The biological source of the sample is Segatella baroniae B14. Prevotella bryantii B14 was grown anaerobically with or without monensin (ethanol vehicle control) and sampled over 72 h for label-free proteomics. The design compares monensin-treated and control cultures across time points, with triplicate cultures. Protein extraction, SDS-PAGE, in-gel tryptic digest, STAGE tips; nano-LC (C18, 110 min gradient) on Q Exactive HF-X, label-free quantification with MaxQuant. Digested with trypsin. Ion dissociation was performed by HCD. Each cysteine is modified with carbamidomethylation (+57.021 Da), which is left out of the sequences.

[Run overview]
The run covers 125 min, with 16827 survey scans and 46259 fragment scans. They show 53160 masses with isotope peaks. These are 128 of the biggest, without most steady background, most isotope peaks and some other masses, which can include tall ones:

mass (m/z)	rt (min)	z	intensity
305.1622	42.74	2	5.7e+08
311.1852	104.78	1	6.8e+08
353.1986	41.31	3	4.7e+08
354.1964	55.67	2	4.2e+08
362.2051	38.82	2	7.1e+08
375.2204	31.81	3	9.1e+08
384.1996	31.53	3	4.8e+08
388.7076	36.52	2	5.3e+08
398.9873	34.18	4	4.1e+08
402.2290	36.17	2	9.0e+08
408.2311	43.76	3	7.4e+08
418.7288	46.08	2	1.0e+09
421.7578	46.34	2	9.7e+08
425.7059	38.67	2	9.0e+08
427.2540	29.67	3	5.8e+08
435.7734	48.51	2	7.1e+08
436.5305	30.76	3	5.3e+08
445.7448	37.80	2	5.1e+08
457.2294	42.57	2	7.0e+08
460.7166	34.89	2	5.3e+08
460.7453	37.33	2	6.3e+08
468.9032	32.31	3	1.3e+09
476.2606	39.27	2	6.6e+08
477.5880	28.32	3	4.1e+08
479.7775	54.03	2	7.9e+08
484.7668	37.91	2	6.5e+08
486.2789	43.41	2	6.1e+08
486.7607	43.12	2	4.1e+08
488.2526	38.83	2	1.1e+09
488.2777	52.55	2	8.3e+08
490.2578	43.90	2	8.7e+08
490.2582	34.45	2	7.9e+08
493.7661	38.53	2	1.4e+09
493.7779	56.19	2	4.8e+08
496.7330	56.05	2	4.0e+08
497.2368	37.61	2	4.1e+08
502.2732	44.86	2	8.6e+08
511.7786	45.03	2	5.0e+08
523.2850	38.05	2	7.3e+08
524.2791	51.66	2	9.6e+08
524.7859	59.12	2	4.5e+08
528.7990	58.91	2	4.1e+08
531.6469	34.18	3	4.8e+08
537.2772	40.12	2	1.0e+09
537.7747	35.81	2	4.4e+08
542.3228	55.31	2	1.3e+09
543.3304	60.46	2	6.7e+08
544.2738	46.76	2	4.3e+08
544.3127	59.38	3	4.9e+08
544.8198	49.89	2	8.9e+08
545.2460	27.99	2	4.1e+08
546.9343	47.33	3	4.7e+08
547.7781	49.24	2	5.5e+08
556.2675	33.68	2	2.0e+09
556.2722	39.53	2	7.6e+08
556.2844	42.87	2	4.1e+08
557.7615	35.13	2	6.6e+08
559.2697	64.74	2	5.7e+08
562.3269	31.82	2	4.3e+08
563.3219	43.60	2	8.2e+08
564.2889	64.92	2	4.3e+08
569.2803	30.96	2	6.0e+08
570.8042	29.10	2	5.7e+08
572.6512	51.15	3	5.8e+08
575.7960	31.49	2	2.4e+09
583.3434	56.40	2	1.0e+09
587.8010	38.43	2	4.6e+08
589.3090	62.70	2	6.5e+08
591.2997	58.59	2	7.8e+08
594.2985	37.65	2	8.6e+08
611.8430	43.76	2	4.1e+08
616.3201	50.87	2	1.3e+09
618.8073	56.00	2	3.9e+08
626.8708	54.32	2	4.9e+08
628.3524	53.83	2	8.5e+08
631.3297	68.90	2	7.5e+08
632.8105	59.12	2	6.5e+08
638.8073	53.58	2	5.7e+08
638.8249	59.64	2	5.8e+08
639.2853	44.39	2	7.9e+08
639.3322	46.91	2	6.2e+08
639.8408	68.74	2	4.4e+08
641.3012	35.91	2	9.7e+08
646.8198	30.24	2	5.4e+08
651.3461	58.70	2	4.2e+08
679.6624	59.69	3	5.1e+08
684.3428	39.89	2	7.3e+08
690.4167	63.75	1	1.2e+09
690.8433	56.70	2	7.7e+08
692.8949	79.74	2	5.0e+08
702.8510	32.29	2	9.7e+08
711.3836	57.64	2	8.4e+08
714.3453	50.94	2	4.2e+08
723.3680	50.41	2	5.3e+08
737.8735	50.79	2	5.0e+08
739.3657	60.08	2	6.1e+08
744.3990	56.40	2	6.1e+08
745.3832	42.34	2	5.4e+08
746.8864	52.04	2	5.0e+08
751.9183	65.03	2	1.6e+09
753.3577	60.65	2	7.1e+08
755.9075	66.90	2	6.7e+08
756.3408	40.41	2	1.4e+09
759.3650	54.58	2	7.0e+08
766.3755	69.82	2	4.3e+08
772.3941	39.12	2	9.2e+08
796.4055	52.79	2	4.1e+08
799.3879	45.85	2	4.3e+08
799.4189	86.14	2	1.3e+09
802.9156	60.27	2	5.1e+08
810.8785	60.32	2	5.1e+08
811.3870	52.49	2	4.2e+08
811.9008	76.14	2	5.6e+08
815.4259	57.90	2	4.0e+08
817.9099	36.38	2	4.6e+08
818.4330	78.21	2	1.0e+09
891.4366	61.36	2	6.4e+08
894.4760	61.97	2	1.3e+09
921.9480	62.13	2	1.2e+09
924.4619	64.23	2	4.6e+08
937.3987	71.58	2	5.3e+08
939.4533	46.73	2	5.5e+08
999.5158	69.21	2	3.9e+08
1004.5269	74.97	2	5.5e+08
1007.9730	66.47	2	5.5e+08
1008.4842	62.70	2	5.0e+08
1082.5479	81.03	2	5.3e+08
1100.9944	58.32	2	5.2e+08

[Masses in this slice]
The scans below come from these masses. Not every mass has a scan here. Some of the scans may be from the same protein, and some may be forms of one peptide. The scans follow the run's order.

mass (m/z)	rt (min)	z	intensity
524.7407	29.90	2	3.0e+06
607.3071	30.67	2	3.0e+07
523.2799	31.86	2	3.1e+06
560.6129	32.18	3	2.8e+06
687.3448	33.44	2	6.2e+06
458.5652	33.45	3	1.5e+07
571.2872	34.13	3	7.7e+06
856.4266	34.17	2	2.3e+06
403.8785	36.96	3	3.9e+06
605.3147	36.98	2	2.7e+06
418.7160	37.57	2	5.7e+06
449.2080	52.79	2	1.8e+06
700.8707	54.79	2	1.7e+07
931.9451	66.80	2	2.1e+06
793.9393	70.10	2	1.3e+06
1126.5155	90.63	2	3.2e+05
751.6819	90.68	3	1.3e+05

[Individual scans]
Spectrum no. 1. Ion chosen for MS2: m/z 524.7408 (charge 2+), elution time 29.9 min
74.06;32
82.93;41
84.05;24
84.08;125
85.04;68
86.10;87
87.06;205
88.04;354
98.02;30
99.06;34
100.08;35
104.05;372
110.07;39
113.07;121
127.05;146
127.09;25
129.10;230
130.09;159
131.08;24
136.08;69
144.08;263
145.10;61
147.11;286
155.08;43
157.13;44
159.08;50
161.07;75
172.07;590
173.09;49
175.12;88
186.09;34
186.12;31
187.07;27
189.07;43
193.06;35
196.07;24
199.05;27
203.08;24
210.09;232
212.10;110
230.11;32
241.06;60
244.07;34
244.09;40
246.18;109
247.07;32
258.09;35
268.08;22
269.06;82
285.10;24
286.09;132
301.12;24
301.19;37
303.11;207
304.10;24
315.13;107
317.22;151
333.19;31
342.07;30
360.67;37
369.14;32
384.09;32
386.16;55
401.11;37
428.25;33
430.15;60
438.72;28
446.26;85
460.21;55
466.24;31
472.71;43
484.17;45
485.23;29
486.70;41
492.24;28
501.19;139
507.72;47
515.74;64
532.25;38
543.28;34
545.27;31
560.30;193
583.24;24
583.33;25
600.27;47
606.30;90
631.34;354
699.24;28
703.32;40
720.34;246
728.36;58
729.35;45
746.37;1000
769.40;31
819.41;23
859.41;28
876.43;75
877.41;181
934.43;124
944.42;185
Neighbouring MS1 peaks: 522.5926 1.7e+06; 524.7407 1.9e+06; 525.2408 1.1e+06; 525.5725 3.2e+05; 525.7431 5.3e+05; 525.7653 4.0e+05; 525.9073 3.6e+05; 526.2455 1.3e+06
Call: NGMDANEAVK - 0.99
From: NifU homolog involved in Fe-S cluster formation (PBR_2478, D8DZB8, Segatella baroniae)
Assignments: imm. E-H2O = 84.05; imm. K-NH3 = 84.08; a1 = 87.06; imm. D = 88.04; imm. M = 104.05; y1-H2O = 129.10; y1-NH3 = 130.09; a2 = 144.08; y1 = 147.11; internal DA-CO = 159.08; internal GM-CO = 161.07; b2 = 172.07; internal AN = 186.09; internal DA = 187.07; internal GM = 189.07; internal NE = 244.09; y2 = 246.18; internal MD = 247.07; b3-H2O = 285.10; b3-NH3 = 286.09; internal DAN = 301.12; b3 = 303.11; internal GMD = 304.10; internal ANE = 315.13; y3 = 317.22; internal ANEA = 386.16; b4-NH3 = 401.11; y4-H2O = 428.25; internal DANE = 430.15; y4 = 446.26; prec-H2O++ = 515.74; y5-NH3 = 543.28; y5 = 560.30; y6 = 631.34; y7-H2O = 728.36; y7-NH3 = 729.35; y7 = 746.37; y8 = 877.41; y9 = 934.43

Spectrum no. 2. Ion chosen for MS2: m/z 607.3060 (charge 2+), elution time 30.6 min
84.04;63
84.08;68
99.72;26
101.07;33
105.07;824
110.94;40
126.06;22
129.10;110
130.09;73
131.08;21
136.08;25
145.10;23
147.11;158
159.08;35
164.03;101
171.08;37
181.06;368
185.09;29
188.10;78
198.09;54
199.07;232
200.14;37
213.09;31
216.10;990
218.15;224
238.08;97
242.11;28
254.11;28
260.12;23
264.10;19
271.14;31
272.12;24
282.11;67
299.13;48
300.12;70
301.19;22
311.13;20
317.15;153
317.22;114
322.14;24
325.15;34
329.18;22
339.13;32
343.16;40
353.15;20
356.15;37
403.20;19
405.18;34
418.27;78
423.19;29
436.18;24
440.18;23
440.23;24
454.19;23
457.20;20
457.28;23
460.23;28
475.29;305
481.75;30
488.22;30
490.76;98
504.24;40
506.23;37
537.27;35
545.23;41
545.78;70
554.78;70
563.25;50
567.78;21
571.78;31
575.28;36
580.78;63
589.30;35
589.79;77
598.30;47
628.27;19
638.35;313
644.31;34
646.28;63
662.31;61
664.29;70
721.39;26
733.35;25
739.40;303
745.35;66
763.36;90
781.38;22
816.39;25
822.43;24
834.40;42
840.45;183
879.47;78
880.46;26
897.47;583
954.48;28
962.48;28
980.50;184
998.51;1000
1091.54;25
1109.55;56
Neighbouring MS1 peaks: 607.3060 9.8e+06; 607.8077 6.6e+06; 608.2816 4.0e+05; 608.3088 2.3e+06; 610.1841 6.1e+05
Call: SQTGTTYGTVAK - 0.99
From: NifU homolog involved in Fe-S cluster formation (PBR_2478, D8DZB8, Segatella baroniae)
Assignments: imm. Q-NH3 = 84.04; imm. K-NH3 = 84.08; imm. Q = 101.07; y1-H2O = 129.10; y1-NH3 = 130.09; internal TG-CO = 131.08; imm. Y = 136.08; y1 = 147.11; internal TG = 159.08; a2 = 188.10; b2-H2O = 198.09; b2-NH3 = 199.07; y2-H2O = 200.14; b2 = 216.10; y2 = 218.15; internal TGT-H2O = 242.11; internal TGT = 260.12; b3-H2O = 299.13; b3-NH3 = 300.12; b3 = 317.15; y3 = 317.22; internal TYG = 322.14; internal GTVA = 329.18; b4-H2O = 356.15; y4 = 418.27; internal GTTY = 423.19; y9-H2O++ = 440.23; b5-H2O = 457.20; y5-H2O = 457.28; y5 = 475.29; y10-H2O++ = 490.76; y11-H2O++ = 554.78; prec-H2O++ = 598.30; y6 = 638.35; y7-H2O = 721.39; y7 = 739.40; y8-H2O = 822.43; y8 = 840.45; y9 = 897.47; y10-H2O = 980.50; y10 = 998.51; y11-NH3 = 1109.55

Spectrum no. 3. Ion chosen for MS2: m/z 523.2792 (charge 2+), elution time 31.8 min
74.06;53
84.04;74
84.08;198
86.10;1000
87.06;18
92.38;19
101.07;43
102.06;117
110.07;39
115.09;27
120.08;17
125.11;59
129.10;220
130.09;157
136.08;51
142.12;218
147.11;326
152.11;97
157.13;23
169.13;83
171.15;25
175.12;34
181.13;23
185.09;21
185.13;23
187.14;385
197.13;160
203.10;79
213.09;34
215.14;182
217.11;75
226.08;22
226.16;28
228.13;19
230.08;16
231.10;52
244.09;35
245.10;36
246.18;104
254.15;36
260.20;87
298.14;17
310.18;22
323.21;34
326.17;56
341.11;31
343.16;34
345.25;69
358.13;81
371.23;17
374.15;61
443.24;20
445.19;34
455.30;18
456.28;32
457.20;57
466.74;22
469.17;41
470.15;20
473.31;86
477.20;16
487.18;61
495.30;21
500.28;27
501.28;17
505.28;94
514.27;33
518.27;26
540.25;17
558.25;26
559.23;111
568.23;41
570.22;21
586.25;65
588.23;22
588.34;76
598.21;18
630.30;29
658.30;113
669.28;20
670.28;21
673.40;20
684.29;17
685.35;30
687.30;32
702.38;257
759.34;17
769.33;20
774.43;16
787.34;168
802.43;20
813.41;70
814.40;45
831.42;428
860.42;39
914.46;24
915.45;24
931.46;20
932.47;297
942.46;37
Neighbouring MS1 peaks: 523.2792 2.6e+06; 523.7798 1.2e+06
Call: LTENDQVVK - 0.99
From: non-reducing end alpha-L-arabinofuranosidase (PBR_1722, D8DW01, Segatella baroniae)
Assignments: imm. T = 74.06; imm. E-H2O = 84.04; imm. K-NH3 = 84.08; imm. L/I = 86.10; imm. N = 87.06; imm. Q = 101.07; imm. E = 102.06; y1-H2O = 129.10; y1-NH3 = 130.09; y1 = 147.11; a2 = 187.14; b2-H2O = 197.13; internal TE-CO = 203.10; internal TE-H2O = 213.09; b2 = 215.14; internal EN-H2O = 226.08; internal QV = 228.13; internal ND = 230.08; internal TE = 231.10; internal EN = 244.09; y2 = 246.18; b3-H2O = 326.17; internal DQV = 343.16; y3 = 345.25; internal NDQ = 358.13; y4-H2O = 455.30; y4-NH3 = 456.28; internal NDQV = 457.20; y8++ = 466.74; y4 = 473.31; internal ENDQ = 487.18; prec-H2O++ = 514.27; y5 = 588.34; b6-NH3 = 684.29; y6-NH3 = 685.35; y6 = 702.38; y7-H2O = 813.41; y7-NH3 = 814.40; y7 = 831.42; y8-H2O = 914.46; y8 = 932.47

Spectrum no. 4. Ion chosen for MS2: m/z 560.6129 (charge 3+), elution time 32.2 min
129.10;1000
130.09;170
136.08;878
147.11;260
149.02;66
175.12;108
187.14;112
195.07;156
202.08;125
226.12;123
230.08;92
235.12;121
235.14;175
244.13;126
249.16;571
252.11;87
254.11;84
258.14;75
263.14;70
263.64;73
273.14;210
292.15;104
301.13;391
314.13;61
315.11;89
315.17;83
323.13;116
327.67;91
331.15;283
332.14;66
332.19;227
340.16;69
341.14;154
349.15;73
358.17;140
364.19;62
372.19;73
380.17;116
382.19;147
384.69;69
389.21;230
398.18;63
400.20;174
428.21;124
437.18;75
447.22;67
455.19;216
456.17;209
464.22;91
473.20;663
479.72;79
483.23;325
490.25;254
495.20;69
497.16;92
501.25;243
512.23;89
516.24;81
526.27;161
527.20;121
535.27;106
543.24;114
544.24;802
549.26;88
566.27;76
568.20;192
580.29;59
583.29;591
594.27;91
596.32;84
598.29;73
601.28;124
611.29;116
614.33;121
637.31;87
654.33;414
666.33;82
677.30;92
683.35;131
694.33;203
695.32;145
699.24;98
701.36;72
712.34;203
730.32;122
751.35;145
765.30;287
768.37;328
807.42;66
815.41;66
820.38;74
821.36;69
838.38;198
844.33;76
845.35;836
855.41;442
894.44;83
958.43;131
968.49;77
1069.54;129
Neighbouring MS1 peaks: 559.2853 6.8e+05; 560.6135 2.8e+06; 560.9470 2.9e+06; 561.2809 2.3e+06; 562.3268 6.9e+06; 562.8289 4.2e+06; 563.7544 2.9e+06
Call: NPHYVTLSNAGHNQK - 0.99
From: non-reducing end alpha-L-arabinofuranosidase (PBR_1722, D8DW01, Segatella baroniae)
Assignments: y1-H2O = 129.10; y1-NH3 = 130.09; imm. Y = 136.08; y1 = 147.11; b2-NH3 = 195.07; y2-NH3 = 258.14; y4++ = 263.64; y5++ = 292.15; internal LSN = 315.17; y6++ = 327.67; b3-H2O = 331.15; internal YVT = 364.19; y3-NH3 = 372.19; internal HNQ = 380.17; y7++ = 384.69; y3 = 389.21; internal PHY = 398.18; internal HYV = 400.20; y8++ = 428.21; y13+++ = 490.25; b4-NH3 = 495.20; internal HYVT = 501.25; b4 = 512.23; y4 = 526.27; y10++ = 535.27; y5-NH3 = 566.27; y5 = 583.29; b5-NH3 = 594.27; b5 = 611.29; y6-NH3 = 637.31; y6 = 654.33; y12++ = 666.33; b6-H2O = 694.33; b6 = 712.34; y7-NH3 = 751.35; y7 = 768.37; b7-H2O = 807.42; y8-NH3 = 838.38; y8 = 855.41; b8-H2O = 894.44; y9 = 968.49; y10 = 1069.54

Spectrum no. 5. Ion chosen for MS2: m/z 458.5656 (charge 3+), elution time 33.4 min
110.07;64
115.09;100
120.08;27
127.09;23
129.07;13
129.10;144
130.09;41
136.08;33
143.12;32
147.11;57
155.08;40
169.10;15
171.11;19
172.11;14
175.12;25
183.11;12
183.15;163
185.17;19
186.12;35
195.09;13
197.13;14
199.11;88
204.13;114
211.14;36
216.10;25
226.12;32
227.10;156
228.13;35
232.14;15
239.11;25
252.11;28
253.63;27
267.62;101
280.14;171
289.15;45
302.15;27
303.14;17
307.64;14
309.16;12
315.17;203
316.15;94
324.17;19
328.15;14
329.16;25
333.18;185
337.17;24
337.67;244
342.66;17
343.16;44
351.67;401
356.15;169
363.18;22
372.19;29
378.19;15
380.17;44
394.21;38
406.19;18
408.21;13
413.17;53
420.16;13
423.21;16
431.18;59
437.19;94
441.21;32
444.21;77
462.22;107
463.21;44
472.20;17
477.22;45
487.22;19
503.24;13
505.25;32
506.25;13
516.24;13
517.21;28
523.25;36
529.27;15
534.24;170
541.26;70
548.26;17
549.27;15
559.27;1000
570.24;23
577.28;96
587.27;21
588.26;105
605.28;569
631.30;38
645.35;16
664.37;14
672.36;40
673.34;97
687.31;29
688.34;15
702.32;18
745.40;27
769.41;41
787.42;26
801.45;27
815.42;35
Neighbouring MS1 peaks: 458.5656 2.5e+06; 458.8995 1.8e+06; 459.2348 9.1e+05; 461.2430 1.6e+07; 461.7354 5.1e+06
Call: GANHGPAPIPEEGK - 0.99
From: NifU homolog involved in Fe-S cluster formation (PBR_2478, D8DZB8, Segatella baroniae)
Assignments: imm. H = 110.07; internal GP-CO = 127.09; b2 = 129.07; y1-H2O = 129.10; y1-NH3 = 130.09; y1 = 147.11; internal GP = 155.08; internal PA = 169.10; internal PI-CO = 183.15; y2-H2O = 186.12; internal HG = 195.09; internal PE-CO = 199.11; y2 = 204.13; internal PI = 211.14; internal GPA = 226.12; internal PE = 227.10; internal NH = 252.11; b6++ = 267.62; y5++ = 280.14; b7++ = 303.14; y3-H2O = 315.17; y3-NH3 = 316.15; y3 = 333.18; b8-H2O++ = 342.66; b8-NH3++ = 343.16; b8++ = 351.67; internal PEE = 356.15; internal HGPA = 363.18; b4 = 380.17; internal NHGP = 406.19; b9++ = 408.21; internal PEEG = 413.17; b5-NH3 = 420.16; b5 = 437.19; y4-H2O = 444.21; y4 = 462.22; a6 = 506.25; b6-H2O = 516.24; b6-NH3 = 517.21; b6 = 534.24; y5-H2O = 541.26; y5 = 559.27; a7 = 577.28; b7-H2O = 587.27; b7-NH3 = 588.26; b7 = 605.28; y6 = 672.36; y7 = 769.41; a9 = 787.42; b9 = 815.42

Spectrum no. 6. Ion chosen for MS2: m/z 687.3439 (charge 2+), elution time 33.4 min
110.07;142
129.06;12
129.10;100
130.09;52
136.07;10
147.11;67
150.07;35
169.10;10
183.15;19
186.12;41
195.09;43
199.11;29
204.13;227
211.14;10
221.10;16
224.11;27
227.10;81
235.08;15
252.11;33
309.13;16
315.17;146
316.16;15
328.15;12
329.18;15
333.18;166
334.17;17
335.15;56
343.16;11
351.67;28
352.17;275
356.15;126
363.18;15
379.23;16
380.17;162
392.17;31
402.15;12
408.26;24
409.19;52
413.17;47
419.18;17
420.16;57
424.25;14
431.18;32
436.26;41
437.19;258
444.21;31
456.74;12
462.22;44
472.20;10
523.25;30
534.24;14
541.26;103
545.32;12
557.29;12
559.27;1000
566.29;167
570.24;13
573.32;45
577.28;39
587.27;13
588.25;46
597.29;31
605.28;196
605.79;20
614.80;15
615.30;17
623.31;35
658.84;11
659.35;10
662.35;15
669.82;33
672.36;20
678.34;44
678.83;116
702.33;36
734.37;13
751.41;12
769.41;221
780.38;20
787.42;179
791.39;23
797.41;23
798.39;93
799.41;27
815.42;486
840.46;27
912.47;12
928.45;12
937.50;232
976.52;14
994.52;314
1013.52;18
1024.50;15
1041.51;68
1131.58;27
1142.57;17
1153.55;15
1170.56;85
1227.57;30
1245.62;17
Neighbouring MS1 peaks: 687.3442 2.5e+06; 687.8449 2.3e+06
Same neutral mass as scan 5, in a different charge state and at about the same time. Shared peaks include that scan's b9, y1, y2, y3, y4, y5, y6 and y7.
Call: GANHGPAPIPEEGK - 0.99
From: NifU homolog involved in Fe-S cluster formation (PBR_2478, D8DZB8, Segatella baroniae)
Assignments: imm. H = 110.07; b2 = 129.06; y1-H2O = 129.10; y1-NH3 = 130.09; y1 = 147.11; internal PA = 169.10; internal PI-CO = 183.15; y2-H2O = 186.12; internal HG = 195.09; internal PE-CO = 199.11; y2 = 204.13; internal PI = 211.14; internal NH-CO = 224.11; internal PE = 227.10; internal NH = 252.11; y3-H2O = 315.17; y3 = 333.18; b8-NH3++ = 343.16; b8++ = 351.67; a4 = 352.17; internal PEE = 356.15; internal HGPA = 363.18; internal PAPI = 379.23; b4 = 380.17; a5 = 409.19; internal PEEG = 413.17; b5-H2O = 419.18; b5-NH3 = 420.16; b5 = 437.19; y4-H2O = 444.21; b10++ = 456.74; y4 = 462.22; b6 = 534.24; y5-H2O = 541.26; y11-H2O++ = 557.29; y5 = 559.27; y11++ = 566.29; a7 = 577.28; b7-H2O = 587.27; b7-NH3 = 588.25; b7 = 605.28; y12-NH3++ = 614.80; y12++ = 623.31; y13++ = 658.84; y6 = 672.36; prec-H2O++ = 678.34; prec-NH3++ = 678.83; b8 = 702.33; y7-H2O = 751.41; y7 = 769.41; a9 = 787.42; b9-H2O = 797.41; b9-NH3 = 798.39; b9 = 815.42; b10 = 912.47; y9 = 937.50; y10-H2O = 976.52; y10 = 994.52; a11 = 1013.52; b11 = 1041.51; y11 = 1131.58; b12 = 1170.56; b13 = 1227.57; y12 = 1245.62

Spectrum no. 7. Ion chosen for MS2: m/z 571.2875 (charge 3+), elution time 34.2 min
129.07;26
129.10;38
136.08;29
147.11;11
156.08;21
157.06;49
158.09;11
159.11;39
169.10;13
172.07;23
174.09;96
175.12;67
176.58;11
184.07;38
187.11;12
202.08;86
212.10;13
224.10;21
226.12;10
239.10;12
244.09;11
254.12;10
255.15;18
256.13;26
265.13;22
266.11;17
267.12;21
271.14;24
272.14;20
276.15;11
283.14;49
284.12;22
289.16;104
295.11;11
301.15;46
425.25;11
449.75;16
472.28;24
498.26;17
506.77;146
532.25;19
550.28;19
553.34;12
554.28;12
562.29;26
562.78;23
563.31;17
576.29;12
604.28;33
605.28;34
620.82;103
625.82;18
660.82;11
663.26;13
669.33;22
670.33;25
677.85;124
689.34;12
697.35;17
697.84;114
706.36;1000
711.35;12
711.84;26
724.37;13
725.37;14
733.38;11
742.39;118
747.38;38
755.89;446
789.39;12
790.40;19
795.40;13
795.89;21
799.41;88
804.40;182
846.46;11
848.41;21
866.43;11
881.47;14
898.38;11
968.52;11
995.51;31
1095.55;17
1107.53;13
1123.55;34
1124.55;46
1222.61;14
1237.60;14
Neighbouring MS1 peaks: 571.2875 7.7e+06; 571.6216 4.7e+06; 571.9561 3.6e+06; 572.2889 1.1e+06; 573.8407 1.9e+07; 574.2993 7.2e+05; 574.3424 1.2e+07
Call: NSVGNVENRPLNENR - 0.99
From: non-reducing end alpha-L-arabinofuranosidase (PBR_1722, D8DW01, Segatella baroniae)
Assignments: y1-NH3 = 158.09; internal SV-CO = 159.11; internal SV-H2O = 169.10; internal GN = 172.07; a2 = 174.09; y1 = 175.12; b2-H2O = 184.07; internal SV = 187.11; b2 = 202.08; internal EN = 244.09; internal VGN = 271.14; y2-NH3 = 272.14; b3-H2O = 283.14; b3-NH3 = 284.12; y2 = 289.16; b3 = 301.15; y7++ = 449.75; y8-NH3++ = 498.26; y8++ = 506.77; y4 = 532.25; y9-H2O++ = 562.29; y9-NH3++ = 562.78; y10++ = 620.82; y11-NH3++ = 669.33; y11++ = 677.85; y12-H2O++ = 697.35; y12-NH3++ = 697.84; y12++ = 706.36; y6-H2O = 724.37; y6 = 742.39; y13-NH3++ = 747.38; y13++ = 755.89; y14-H2O++ = 790.40; y14++ = 799.41; y8-NH3 = 995.51; y9-H2O = 1123.55; y9-NH3 = 1124.55

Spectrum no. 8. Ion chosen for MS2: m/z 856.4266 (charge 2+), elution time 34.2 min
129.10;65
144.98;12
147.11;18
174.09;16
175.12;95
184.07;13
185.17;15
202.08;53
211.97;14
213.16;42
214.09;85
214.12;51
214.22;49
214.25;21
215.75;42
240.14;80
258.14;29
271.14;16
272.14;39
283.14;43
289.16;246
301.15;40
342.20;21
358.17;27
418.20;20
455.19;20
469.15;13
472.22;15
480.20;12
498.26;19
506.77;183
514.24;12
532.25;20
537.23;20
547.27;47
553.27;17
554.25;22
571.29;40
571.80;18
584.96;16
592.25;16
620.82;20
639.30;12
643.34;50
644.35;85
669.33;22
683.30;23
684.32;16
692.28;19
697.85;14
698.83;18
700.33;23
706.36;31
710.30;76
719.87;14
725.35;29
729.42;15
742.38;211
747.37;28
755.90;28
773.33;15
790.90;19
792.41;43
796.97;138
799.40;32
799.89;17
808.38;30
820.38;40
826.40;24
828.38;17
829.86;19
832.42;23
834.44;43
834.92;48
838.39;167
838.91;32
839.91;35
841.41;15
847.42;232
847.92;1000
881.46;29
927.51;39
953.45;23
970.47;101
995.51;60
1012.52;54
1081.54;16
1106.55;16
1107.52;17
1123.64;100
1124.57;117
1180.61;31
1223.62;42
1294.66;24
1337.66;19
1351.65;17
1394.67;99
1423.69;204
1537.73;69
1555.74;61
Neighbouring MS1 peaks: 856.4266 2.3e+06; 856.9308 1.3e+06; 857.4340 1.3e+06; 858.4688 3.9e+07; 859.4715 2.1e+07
Same neutral mass as scan 7, in a different charge state and at about the same time. Recurring here: that scan's y2, y4, y6, y8++, y10++, y12++, y13++ and y14++.
Call: NSVGNVENRPLNENR - 0.99
From: non-reducing end alpha-L-arabinofuranosidase (PBR_1722, D8DW01, Segatella baroniae)
Assignments: a2 = 174.09; y1 = 175.12; b2-H2O = 184.07; b2 = 202.08; internal NV = 214.12; internal VGN = 271.14; y2-NH3 = 272.14; b3-H2O = 283.14; y2 = 289.16; b3 = 301.15; b4 = 358.17; y3 = 418.20; b5-NH3 = 455.19; b5 = 472.22; y8-NH3++ = 498.26; y8++ = 506.77; y4-H2O = 514.24; y4 = 532.25; b6-H2O = 553.27; b6-NH3 = 554.25; b6 = 571.29; y10++ = 620.82; y11-NH3++ = 669.33; b7-NH3 = 683.30; b7 = 700.33; y12++ = 706.36; y6-NH3 = 725.35; y6 = 742.38; y13-NH3++ = 747.37; y13++ = 755.90; y14++ = 799.40; prec-H2O++ = 847.42; prec-NH3++ = 847.92; y7-NH3 = 881.46; b9-NH3 = 953.45; b9 = 970.47; y8-NH3 = 995.51; y8 = 1012.52; b11 = 1180.61; y10-NH3 = 1223.62; b12 = 1294.66; y11-NH3 = 1337.66; y12-NH3 = 1394.67; b13 = 1423.69; b14 = 1537.73

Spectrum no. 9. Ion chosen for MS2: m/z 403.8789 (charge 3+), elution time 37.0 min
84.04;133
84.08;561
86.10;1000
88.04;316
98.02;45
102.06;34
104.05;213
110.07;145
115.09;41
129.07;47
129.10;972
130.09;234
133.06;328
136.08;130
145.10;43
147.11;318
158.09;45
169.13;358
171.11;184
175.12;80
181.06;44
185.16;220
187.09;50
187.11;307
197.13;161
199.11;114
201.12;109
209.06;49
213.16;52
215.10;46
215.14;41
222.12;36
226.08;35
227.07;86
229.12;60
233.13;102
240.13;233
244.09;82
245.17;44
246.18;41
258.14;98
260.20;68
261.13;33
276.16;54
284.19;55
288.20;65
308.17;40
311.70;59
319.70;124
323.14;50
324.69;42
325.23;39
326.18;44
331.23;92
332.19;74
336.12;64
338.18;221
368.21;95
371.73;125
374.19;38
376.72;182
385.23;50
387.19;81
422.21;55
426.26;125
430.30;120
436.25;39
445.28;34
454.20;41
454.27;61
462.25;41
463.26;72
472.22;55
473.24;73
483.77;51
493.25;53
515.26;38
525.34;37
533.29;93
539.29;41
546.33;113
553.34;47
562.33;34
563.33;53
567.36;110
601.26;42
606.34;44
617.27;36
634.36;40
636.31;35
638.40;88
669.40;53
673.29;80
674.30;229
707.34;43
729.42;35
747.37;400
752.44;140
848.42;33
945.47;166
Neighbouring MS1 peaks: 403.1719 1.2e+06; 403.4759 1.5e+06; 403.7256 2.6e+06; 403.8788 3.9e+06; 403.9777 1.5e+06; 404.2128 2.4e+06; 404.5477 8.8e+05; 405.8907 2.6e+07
Call: DQDVNAHVALK - 0.99
From: non-reducing end alpha-L-arabinofuranosidase (PBR_1722, D8DW01, Segatella baroniae)
Assignments: imm. Q-NH3 = 84.04; imm. K-NH3 = 84.08; imm. L/I = 86.10; a1 = 88.04; imm. H = 110.07; y1-H2O = 129.10; y1-NH3 = 130.09; y1 = 147.11; b2-H2O = 226.08; b2-NH3 = 227.07; b2 = 244.09; y2 = 260.20; y5++ = 284.19; internal AHV = 308.17; y6++ = 319.70; internal NAH = 323.14; y3 = 331.23; y7-NH3++ = 368.21; y7++ = 376.72; internal VNAH = 422.21; y8++ = 426.26; y4 = 430.30; y9++ = 483.77; y10-NH3++ = 539.29; y5 = 567.36; y6 = 638.40; y7 = 752.44

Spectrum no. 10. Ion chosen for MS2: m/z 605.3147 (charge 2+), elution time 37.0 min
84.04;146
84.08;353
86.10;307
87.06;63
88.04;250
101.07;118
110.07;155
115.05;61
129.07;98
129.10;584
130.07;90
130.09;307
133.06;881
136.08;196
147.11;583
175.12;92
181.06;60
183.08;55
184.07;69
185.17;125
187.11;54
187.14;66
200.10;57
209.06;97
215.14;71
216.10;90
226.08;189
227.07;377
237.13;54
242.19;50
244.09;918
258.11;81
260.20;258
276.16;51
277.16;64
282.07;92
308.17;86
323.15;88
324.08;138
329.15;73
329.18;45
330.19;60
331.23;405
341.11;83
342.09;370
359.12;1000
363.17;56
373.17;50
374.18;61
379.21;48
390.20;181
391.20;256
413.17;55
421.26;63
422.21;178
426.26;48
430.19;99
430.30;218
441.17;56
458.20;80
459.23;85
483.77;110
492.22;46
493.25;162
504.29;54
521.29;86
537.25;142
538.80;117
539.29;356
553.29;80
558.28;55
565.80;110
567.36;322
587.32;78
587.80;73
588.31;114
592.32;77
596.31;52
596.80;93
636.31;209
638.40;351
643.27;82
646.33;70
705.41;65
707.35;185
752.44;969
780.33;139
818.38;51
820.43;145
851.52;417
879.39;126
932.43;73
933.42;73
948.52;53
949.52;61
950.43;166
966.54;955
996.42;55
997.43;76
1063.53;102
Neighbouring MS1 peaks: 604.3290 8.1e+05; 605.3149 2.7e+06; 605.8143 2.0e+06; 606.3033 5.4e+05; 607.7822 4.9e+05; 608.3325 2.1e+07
Same neutral mass as scan 9, at another charge and at about the same time. Shared peaks include that scan's y2, y3, y4, y5, y6, y7, y8++ and y9++.
Call: DQDVNAHVALK - 0.99
From: non-reducing end alpha-L-arabinofuranosidase (PBR_1722, D8DW01, Segatella baroniae)
Assignments: imm. Q-NH3 = 84.04; imm. K-NH3 = 84.08; imm. L/I = 86.10; imm. N = 87.06; a1 = 88.04; imm. Q = 101.07; imm. H = 110.07; y1-H2O = 129.10; y1-NH3 = 130.09; y1 = 147.11; a2 = 216.10; b2-H2O = 226.08; b2-NH3 = 227.07; internal HV = 237.13; y2-H2O = 242.19; b2 = 244.09; y2 = 260.20; internal AHV = 308.17; internal NAH = 323.15; internal DVN = 329.15; y3 = 331.23; b3-H2O = 341.11; b3-NH3 = 342.09; b3 = 359.12; internal AHVA = 379.21; internal HVAL = 421.26; internal VNAH = 422.21; y8++ = 426.26; y4 = 430.30; b4-NH3 = 441.17; y9++ = 483.77; y10-H2O++ = 538.80; y10-NH3++ = 539.29; y5 = 567.36; prec-H2O++ = 596.31; prec-NH3++ = 596.80; y6 = 638.40; b6 = 643.27; y7 = 752.44; b7 = 780.33; y8 = 851.52; b8 = 879.39; b9-H2O = 932.43; b9-NH3 = 933.42; y9-H2O = 948.52; y9-NH3 = 949.52; b9 = 950.43; y9 = 966.54; b10 = 1063.53

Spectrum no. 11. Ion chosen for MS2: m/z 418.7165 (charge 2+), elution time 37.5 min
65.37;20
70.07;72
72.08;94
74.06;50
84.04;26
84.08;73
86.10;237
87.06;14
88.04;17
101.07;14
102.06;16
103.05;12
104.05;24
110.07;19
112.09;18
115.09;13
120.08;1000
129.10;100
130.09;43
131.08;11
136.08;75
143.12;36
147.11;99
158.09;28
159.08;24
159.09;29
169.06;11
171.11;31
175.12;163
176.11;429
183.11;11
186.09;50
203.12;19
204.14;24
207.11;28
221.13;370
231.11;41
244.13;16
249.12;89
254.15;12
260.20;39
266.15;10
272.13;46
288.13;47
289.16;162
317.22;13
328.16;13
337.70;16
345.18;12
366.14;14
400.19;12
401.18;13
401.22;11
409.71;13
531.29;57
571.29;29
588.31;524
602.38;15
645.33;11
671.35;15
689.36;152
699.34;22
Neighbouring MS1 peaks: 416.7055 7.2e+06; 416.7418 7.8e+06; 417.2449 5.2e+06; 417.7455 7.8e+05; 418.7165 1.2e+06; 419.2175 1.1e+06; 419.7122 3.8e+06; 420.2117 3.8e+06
Call: FTGLENR - 0.99
From: non-reducing end alpha-L-arabinofuranosidase (PBR_1722, D8DW01, Segatella baroniae)
Assignments: imm. T = 74.06; imm. E-H2O = 84.04; imm. L/I = 86.10; imm. N = 87.06; imm. E = 102.06; imm. R-NH3 = 112.09; imm. F = 120.08; internal TG-CO = 131.08; internal GL-CO = 143.12; y1-NH3 = 158.09; internal TG = 159.08; internal GL = 171.11; y1 = 175.12; a2 = 221.13; b2-H2O = 231.11; b2 = 249.12; y4++ = 266.15; y2-NH3 = 272.13; b3-H2O = 288.13; y2 = 289.16; y6++ = 345.18; y3-H2O = 400.19; y3-NH3 = 401.18; prec-H2O++ = 409.71; y4 = 531.29; y5-NH3 = 571.29; y5 = 588.31; y6-H2O = 671.35; y6 = 689.36

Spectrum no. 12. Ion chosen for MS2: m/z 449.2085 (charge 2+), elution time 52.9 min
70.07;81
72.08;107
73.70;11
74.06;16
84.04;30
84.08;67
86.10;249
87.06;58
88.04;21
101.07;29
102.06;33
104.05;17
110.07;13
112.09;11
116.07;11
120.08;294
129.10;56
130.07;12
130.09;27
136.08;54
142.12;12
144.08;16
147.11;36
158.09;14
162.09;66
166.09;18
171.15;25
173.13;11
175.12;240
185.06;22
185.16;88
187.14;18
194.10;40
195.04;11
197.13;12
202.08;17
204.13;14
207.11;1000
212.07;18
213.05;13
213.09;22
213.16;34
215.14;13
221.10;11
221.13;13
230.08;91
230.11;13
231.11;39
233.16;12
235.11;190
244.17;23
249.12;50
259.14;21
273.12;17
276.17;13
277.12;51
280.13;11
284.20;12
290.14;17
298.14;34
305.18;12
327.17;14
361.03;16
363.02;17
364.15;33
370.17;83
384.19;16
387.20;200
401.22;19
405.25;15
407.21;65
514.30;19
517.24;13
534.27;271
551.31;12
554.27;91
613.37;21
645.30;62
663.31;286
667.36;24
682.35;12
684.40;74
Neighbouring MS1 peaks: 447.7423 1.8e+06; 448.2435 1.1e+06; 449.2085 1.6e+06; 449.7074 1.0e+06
Call: SFEFPDR - 0.99
From: non-reducing end alpha-L-arabinofuranosidase (PBR_1722, D8DW01, Segatella baroniae)
Assignments: imm. P = 70.07; imm. E-H2O = 84.04; imm. D = 88.04; imm. E = 102.06; imm. R-NH3 = 112.09; imm. F = 120.08; y1-NH3 = 158.09; y1 = 175.12; a2 = 207.11; internal PD = 213.09; b2 = 235.11; internal FE-CO = 249.12; y2-NH3 = 273.12; internal FE = 277.12; y2 = 290.14; b3 = 364.15; y3-NH3 = 370.17; y3 = 387.20; y4-NH3 = 517.24; y4 = 534.27; y5-H2O = 645.30; y5 = 663.31
Another precursor seems to contribute: VIAVLPER/2 at m/z 448.78, with b2 = 213.16; b3 = 284.20; y3 = 401.22; y4 = 514.30; y5 = 613.37; y6 = 684.40

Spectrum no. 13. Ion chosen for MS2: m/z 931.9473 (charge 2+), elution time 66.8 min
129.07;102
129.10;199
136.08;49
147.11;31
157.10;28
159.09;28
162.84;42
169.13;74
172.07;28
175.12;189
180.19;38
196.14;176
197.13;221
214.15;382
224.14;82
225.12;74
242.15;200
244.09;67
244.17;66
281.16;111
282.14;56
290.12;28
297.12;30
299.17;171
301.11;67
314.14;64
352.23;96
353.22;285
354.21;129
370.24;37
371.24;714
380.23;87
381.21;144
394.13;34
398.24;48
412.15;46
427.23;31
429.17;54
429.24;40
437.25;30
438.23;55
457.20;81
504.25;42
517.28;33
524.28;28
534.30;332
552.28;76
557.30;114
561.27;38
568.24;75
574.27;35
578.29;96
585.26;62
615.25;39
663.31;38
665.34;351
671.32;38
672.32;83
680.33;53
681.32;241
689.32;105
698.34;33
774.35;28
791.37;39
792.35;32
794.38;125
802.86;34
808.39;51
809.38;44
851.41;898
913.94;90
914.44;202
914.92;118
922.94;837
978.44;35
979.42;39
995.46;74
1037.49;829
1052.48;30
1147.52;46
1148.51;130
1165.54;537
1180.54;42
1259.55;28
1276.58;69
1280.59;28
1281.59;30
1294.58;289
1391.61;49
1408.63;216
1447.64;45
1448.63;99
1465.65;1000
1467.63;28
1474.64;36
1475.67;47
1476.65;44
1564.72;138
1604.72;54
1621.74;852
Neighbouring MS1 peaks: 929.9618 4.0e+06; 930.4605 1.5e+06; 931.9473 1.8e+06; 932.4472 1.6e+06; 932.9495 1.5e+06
Call: QIGVGNEQWGEMYPVR - 0.99
From: non-reducing end alpha-L-arabinofuranosidase (PBR_1722, D8DW01, Segatella baroniae)
Assignments: internal GV-CO = 129.10; imm. Y = 136.08; internal GV = 157.10; imm. W = 159.09; internal PV-CO = 169.13; internal GN = 172.07; y1 = 175.12; internal PV = 197.13; a2 = 214.15; b2-H2O = 224.14; b2-NH3 = 225.12; b2 = 242.15; internal NE = 244.09; b3-H2O = 281.16; b3-NH3 = 282.14; b3 = 299.17; internal GNE = 301.11; y3-NH3 = 354.21; a4 = 370.24; y3 = 371.24; b4-H2O = 380.23; b4-NH3 = 381.21; b4 = 398.24; internal GNEQ = 429.17; b5-H2O = 437.25; b5-NH3 = 438.23; y4-NH3 = 517.28; y4 = 534.30; b6-NH3 = 552.28; y9-H2O++ = 574.27; y5 = 665.34; b7-H2O = 680.33; b7-NH3 = 681.32; b7 = 698.34; y13-NH3++ = 774.35; y6 = 794.38; y14-NH3++ = 802.86; b8-H2O = 808.39; b8-NH3 = 809.38; y7 = 851.41; prec-H2O++ = 922.94; b9-NH3 = 995.46; y8 = 1037.49; b10-NH3 = 1052.48; y9-H2O = 1147.52; y9-NH3 = 1148.51; y9 = 1165.54; b11-H2O = 1180.54; y10-H2O = 1276.58; y10 = 1294.58; y11-NH3 = 1391.61; y11 = 1408.63; y12-H2O = 1447.64; y12-NH3 = 1448.63; y12 = 1465.65; b13-H2O = 1474.64; y13 = 1564.72; y14-NH3 = 1604.72; y14 = 1621.74

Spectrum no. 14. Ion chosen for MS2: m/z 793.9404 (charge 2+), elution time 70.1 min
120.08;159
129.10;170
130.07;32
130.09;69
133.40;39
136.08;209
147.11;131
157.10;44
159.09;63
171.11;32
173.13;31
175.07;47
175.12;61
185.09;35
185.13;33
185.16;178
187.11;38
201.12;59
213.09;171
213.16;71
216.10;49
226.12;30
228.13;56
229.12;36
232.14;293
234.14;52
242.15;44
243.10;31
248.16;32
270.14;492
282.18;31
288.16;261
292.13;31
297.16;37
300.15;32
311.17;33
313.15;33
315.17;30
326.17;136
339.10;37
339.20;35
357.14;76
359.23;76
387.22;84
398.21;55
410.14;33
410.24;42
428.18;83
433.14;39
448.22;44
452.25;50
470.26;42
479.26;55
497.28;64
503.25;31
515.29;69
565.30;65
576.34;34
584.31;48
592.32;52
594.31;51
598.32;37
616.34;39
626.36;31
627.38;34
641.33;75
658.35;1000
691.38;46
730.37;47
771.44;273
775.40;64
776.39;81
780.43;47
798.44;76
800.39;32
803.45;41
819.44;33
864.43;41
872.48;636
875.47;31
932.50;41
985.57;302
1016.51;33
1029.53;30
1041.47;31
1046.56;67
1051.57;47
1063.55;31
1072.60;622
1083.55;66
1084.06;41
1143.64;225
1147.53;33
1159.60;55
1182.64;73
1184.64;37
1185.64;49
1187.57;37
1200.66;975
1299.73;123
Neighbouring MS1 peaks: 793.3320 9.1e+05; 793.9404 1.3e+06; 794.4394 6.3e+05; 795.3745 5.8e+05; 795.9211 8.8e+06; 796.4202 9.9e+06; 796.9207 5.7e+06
Call: SSLVGASLTIPITDGR - 0.99
From: Alpha-1,6-glucosidase, pullulanase-type (PBR_0466, D8DUI6, Segatella baroniae)
Assignments: internal VG-CO = 129.10; internal VG = 157.10; internal SL-CO = 173.13; b2 = 175.07; y1 = 175.12; internal LV-CO = 185.16; internal SL = 201.12; internal LV = 213.16; internal GAS = 216.10; internal VGA = 228.13; y2 = 232.14; b3-H2O = 270.14; b3 = 288.16; internal VGAS = 315.17; a4 = 359.23; b4 = 387.22; y4 = 448.22; b6-H2O = 497.28; b7-H2O = 584.31; y12-NH3++ = 592.32; y6-NH3 = 641.33; y6 = 658.35; y7 = 771.44; b9-H2O = 798.44; y8 = 872.48; y9 = 985.57; y10 = 1072.60; y11 = 1143.64; y12-H2O = 1182.64; y12 = 1200.66; y13 = 1299.73

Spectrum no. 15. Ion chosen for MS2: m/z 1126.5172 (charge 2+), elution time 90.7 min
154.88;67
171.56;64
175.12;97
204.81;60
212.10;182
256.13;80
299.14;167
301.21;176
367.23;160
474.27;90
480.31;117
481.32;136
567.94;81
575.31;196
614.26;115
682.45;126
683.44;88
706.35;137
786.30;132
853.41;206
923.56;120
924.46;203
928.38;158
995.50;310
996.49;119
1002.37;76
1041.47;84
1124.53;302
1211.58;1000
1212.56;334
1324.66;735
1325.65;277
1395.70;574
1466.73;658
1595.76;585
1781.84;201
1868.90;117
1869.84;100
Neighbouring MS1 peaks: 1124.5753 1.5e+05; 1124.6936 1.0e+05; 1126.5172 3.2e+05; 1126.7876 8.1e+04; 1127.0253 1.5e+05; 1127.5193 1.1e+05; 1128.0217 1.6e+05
Call: GDPNSWEAALSEAAFMTGLER - 0.99
From: non-reducing end alpha-L-arabinofuranosidase (PBR_1722, D8DW01, Segatella baroniae)
Assignments: y1 = 175.12; internal PN = 212.10; internal PNS = 299.14; y4 = 474.27; y5 = 575.31; internal PNSWE = 614.26; y6 = 706.35; b7 = 786.30; y7 = 853.41; y8 = 924.46; b9 = 928.38; y9 = 995.50; b10 = 1041.47; y10 = 1124.53; y11 = 1211.58; y12 = 1324.66; y13 = 1395.70; y14 = 1466.73; y15 = 1595.76; y16 = 1781.84; y17 = 1868.90

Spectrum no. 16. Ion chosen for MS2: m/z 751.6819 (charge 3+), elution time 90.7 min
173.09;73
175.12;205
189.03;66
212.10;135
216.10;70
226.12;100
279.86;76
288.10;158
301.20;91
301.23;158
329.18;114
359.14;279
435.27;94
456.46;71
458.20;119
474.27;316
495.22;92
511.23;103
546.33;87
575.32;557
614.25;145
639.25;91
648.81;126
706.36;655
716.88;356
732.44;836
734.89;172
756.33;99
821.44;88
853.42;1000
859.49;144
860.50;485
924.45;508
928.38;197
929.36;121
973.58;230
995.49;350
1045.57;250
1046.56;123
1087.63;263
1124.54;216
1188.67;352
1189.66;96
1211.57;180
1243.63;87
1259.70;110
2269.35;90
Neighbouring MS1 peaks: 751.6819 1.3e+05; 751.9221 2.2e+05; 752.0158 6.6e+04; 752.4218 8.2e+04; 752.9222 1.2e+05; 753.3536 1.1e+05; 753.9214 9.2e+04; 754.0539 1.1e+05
Call: GDPNSWEAALSEAAFMTGLER via the M+1 peak - 0.99
From: non-reducing end alpha-L-arabinofuranosidase (PBR_1722, D8DW01, Segatella baroniae)
Assignments: y1 = 175.12; internal PN = 212.10; internal WEAA = 458.20; y4 = 474.27; y5 = 575.32; b6-H2O = 639.25; y6 = 706.36; y7 = 853.42; y8 = 924.45; b9 = 928.38; y9 = 995.49; y10 = 1124.54; y11 = 1211.57

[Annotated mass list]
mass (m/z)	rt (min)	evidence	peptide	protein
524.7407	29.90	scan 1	NGMDANEAVK	NifU homolog involved in Fe-S cluster formation (D8DZB8)
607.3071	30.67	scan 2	SQTGTTYGTVAK	NifU homolog involved in Fe-S cluster formation (D8DZB8)
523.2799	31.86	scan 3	LTENDQVVK	non-reducing end alpha-L-arabinofuranosidase (D8DW01)
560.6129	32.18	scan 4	NPHYVTLSNAGHNQK	non-reducing end alpha-L-arabinofuranosidase (D8DW01)
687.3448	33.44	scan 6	GANHGPAPIPEEGK	NifU homolog involved in Fe-S cluster formation (D8DZB8)
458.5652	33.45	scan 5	GANHGPAPIPEEGK	NifU homolog involved in Fe-S cluster formation (D8DZB8)
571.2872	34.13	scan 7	NSVGNVENRPLNENR	non-reducing end alpha-L-arabinofuranosidase (D8DW01)
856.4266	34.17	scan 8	NSVGNVENRPLNENR	non-reducing end alpha-L-arabinofuranosidase (D8DW01)
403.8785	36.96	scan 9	DQDVNAHVALK	non-reducing end alpha-L-arabinofuranosidase (D8DW01)
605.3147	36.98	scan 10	DQDVNAHVALK	non-reducing end alpha-L-arabinofuranosidase (D8DW01)
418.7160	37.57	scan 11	FTGLENR	non-reducing end alpha-L-arabinofuranosidase (D8DW01)
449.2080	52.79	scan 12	SFEFPDR	non-reducing end alpha-L-arabinofuranosidase (D8DW01)
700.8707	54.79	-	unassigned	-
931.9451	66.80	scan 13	QIGVGNEQWGEMYPVR	non-reducing end alpha-L-arabinofuranosidase (D8DW01)
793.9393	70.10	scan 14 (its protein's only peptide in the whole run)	SSLVGASLTIPITDGR	Alpha-1,6-glucosidase, pullulanase-type (D8DUI6) (rests on one peptide)
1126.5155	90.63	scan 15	GDPNSWEAALSEAAFMTGLER	non-reducing end alpha-L-arabinofuranosidase (D8DW01)
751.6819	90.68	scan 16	GDPNSWEAALSEAAFMTGLER via the M+1 peak	non-reducing end alpha-L-arabinofuranosidase (D8DW01)

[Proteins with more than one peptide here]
- Scans 1, 2, 5 and 6: 3 peptides of NifU homolog involved in Fe-S cluster formation (PBR_2478, D8DZB8, Segatella baroniae). These scans cover residues 7-20, 140-151 and 191-200 of its 224 residues.
- Scans 3, 4, 7, 8, 9, 10, 11, 12, 13, 15 and 16: 8 peptides of non-reducing end alpha-L-arabinofuranosidase (PBR_1722, D8DW01, Segatella baroniae). These scans cover residues 67-73, 95-116, 252-266, 317-327, 368-383, 467-487 and 544-552 of its 647 residues.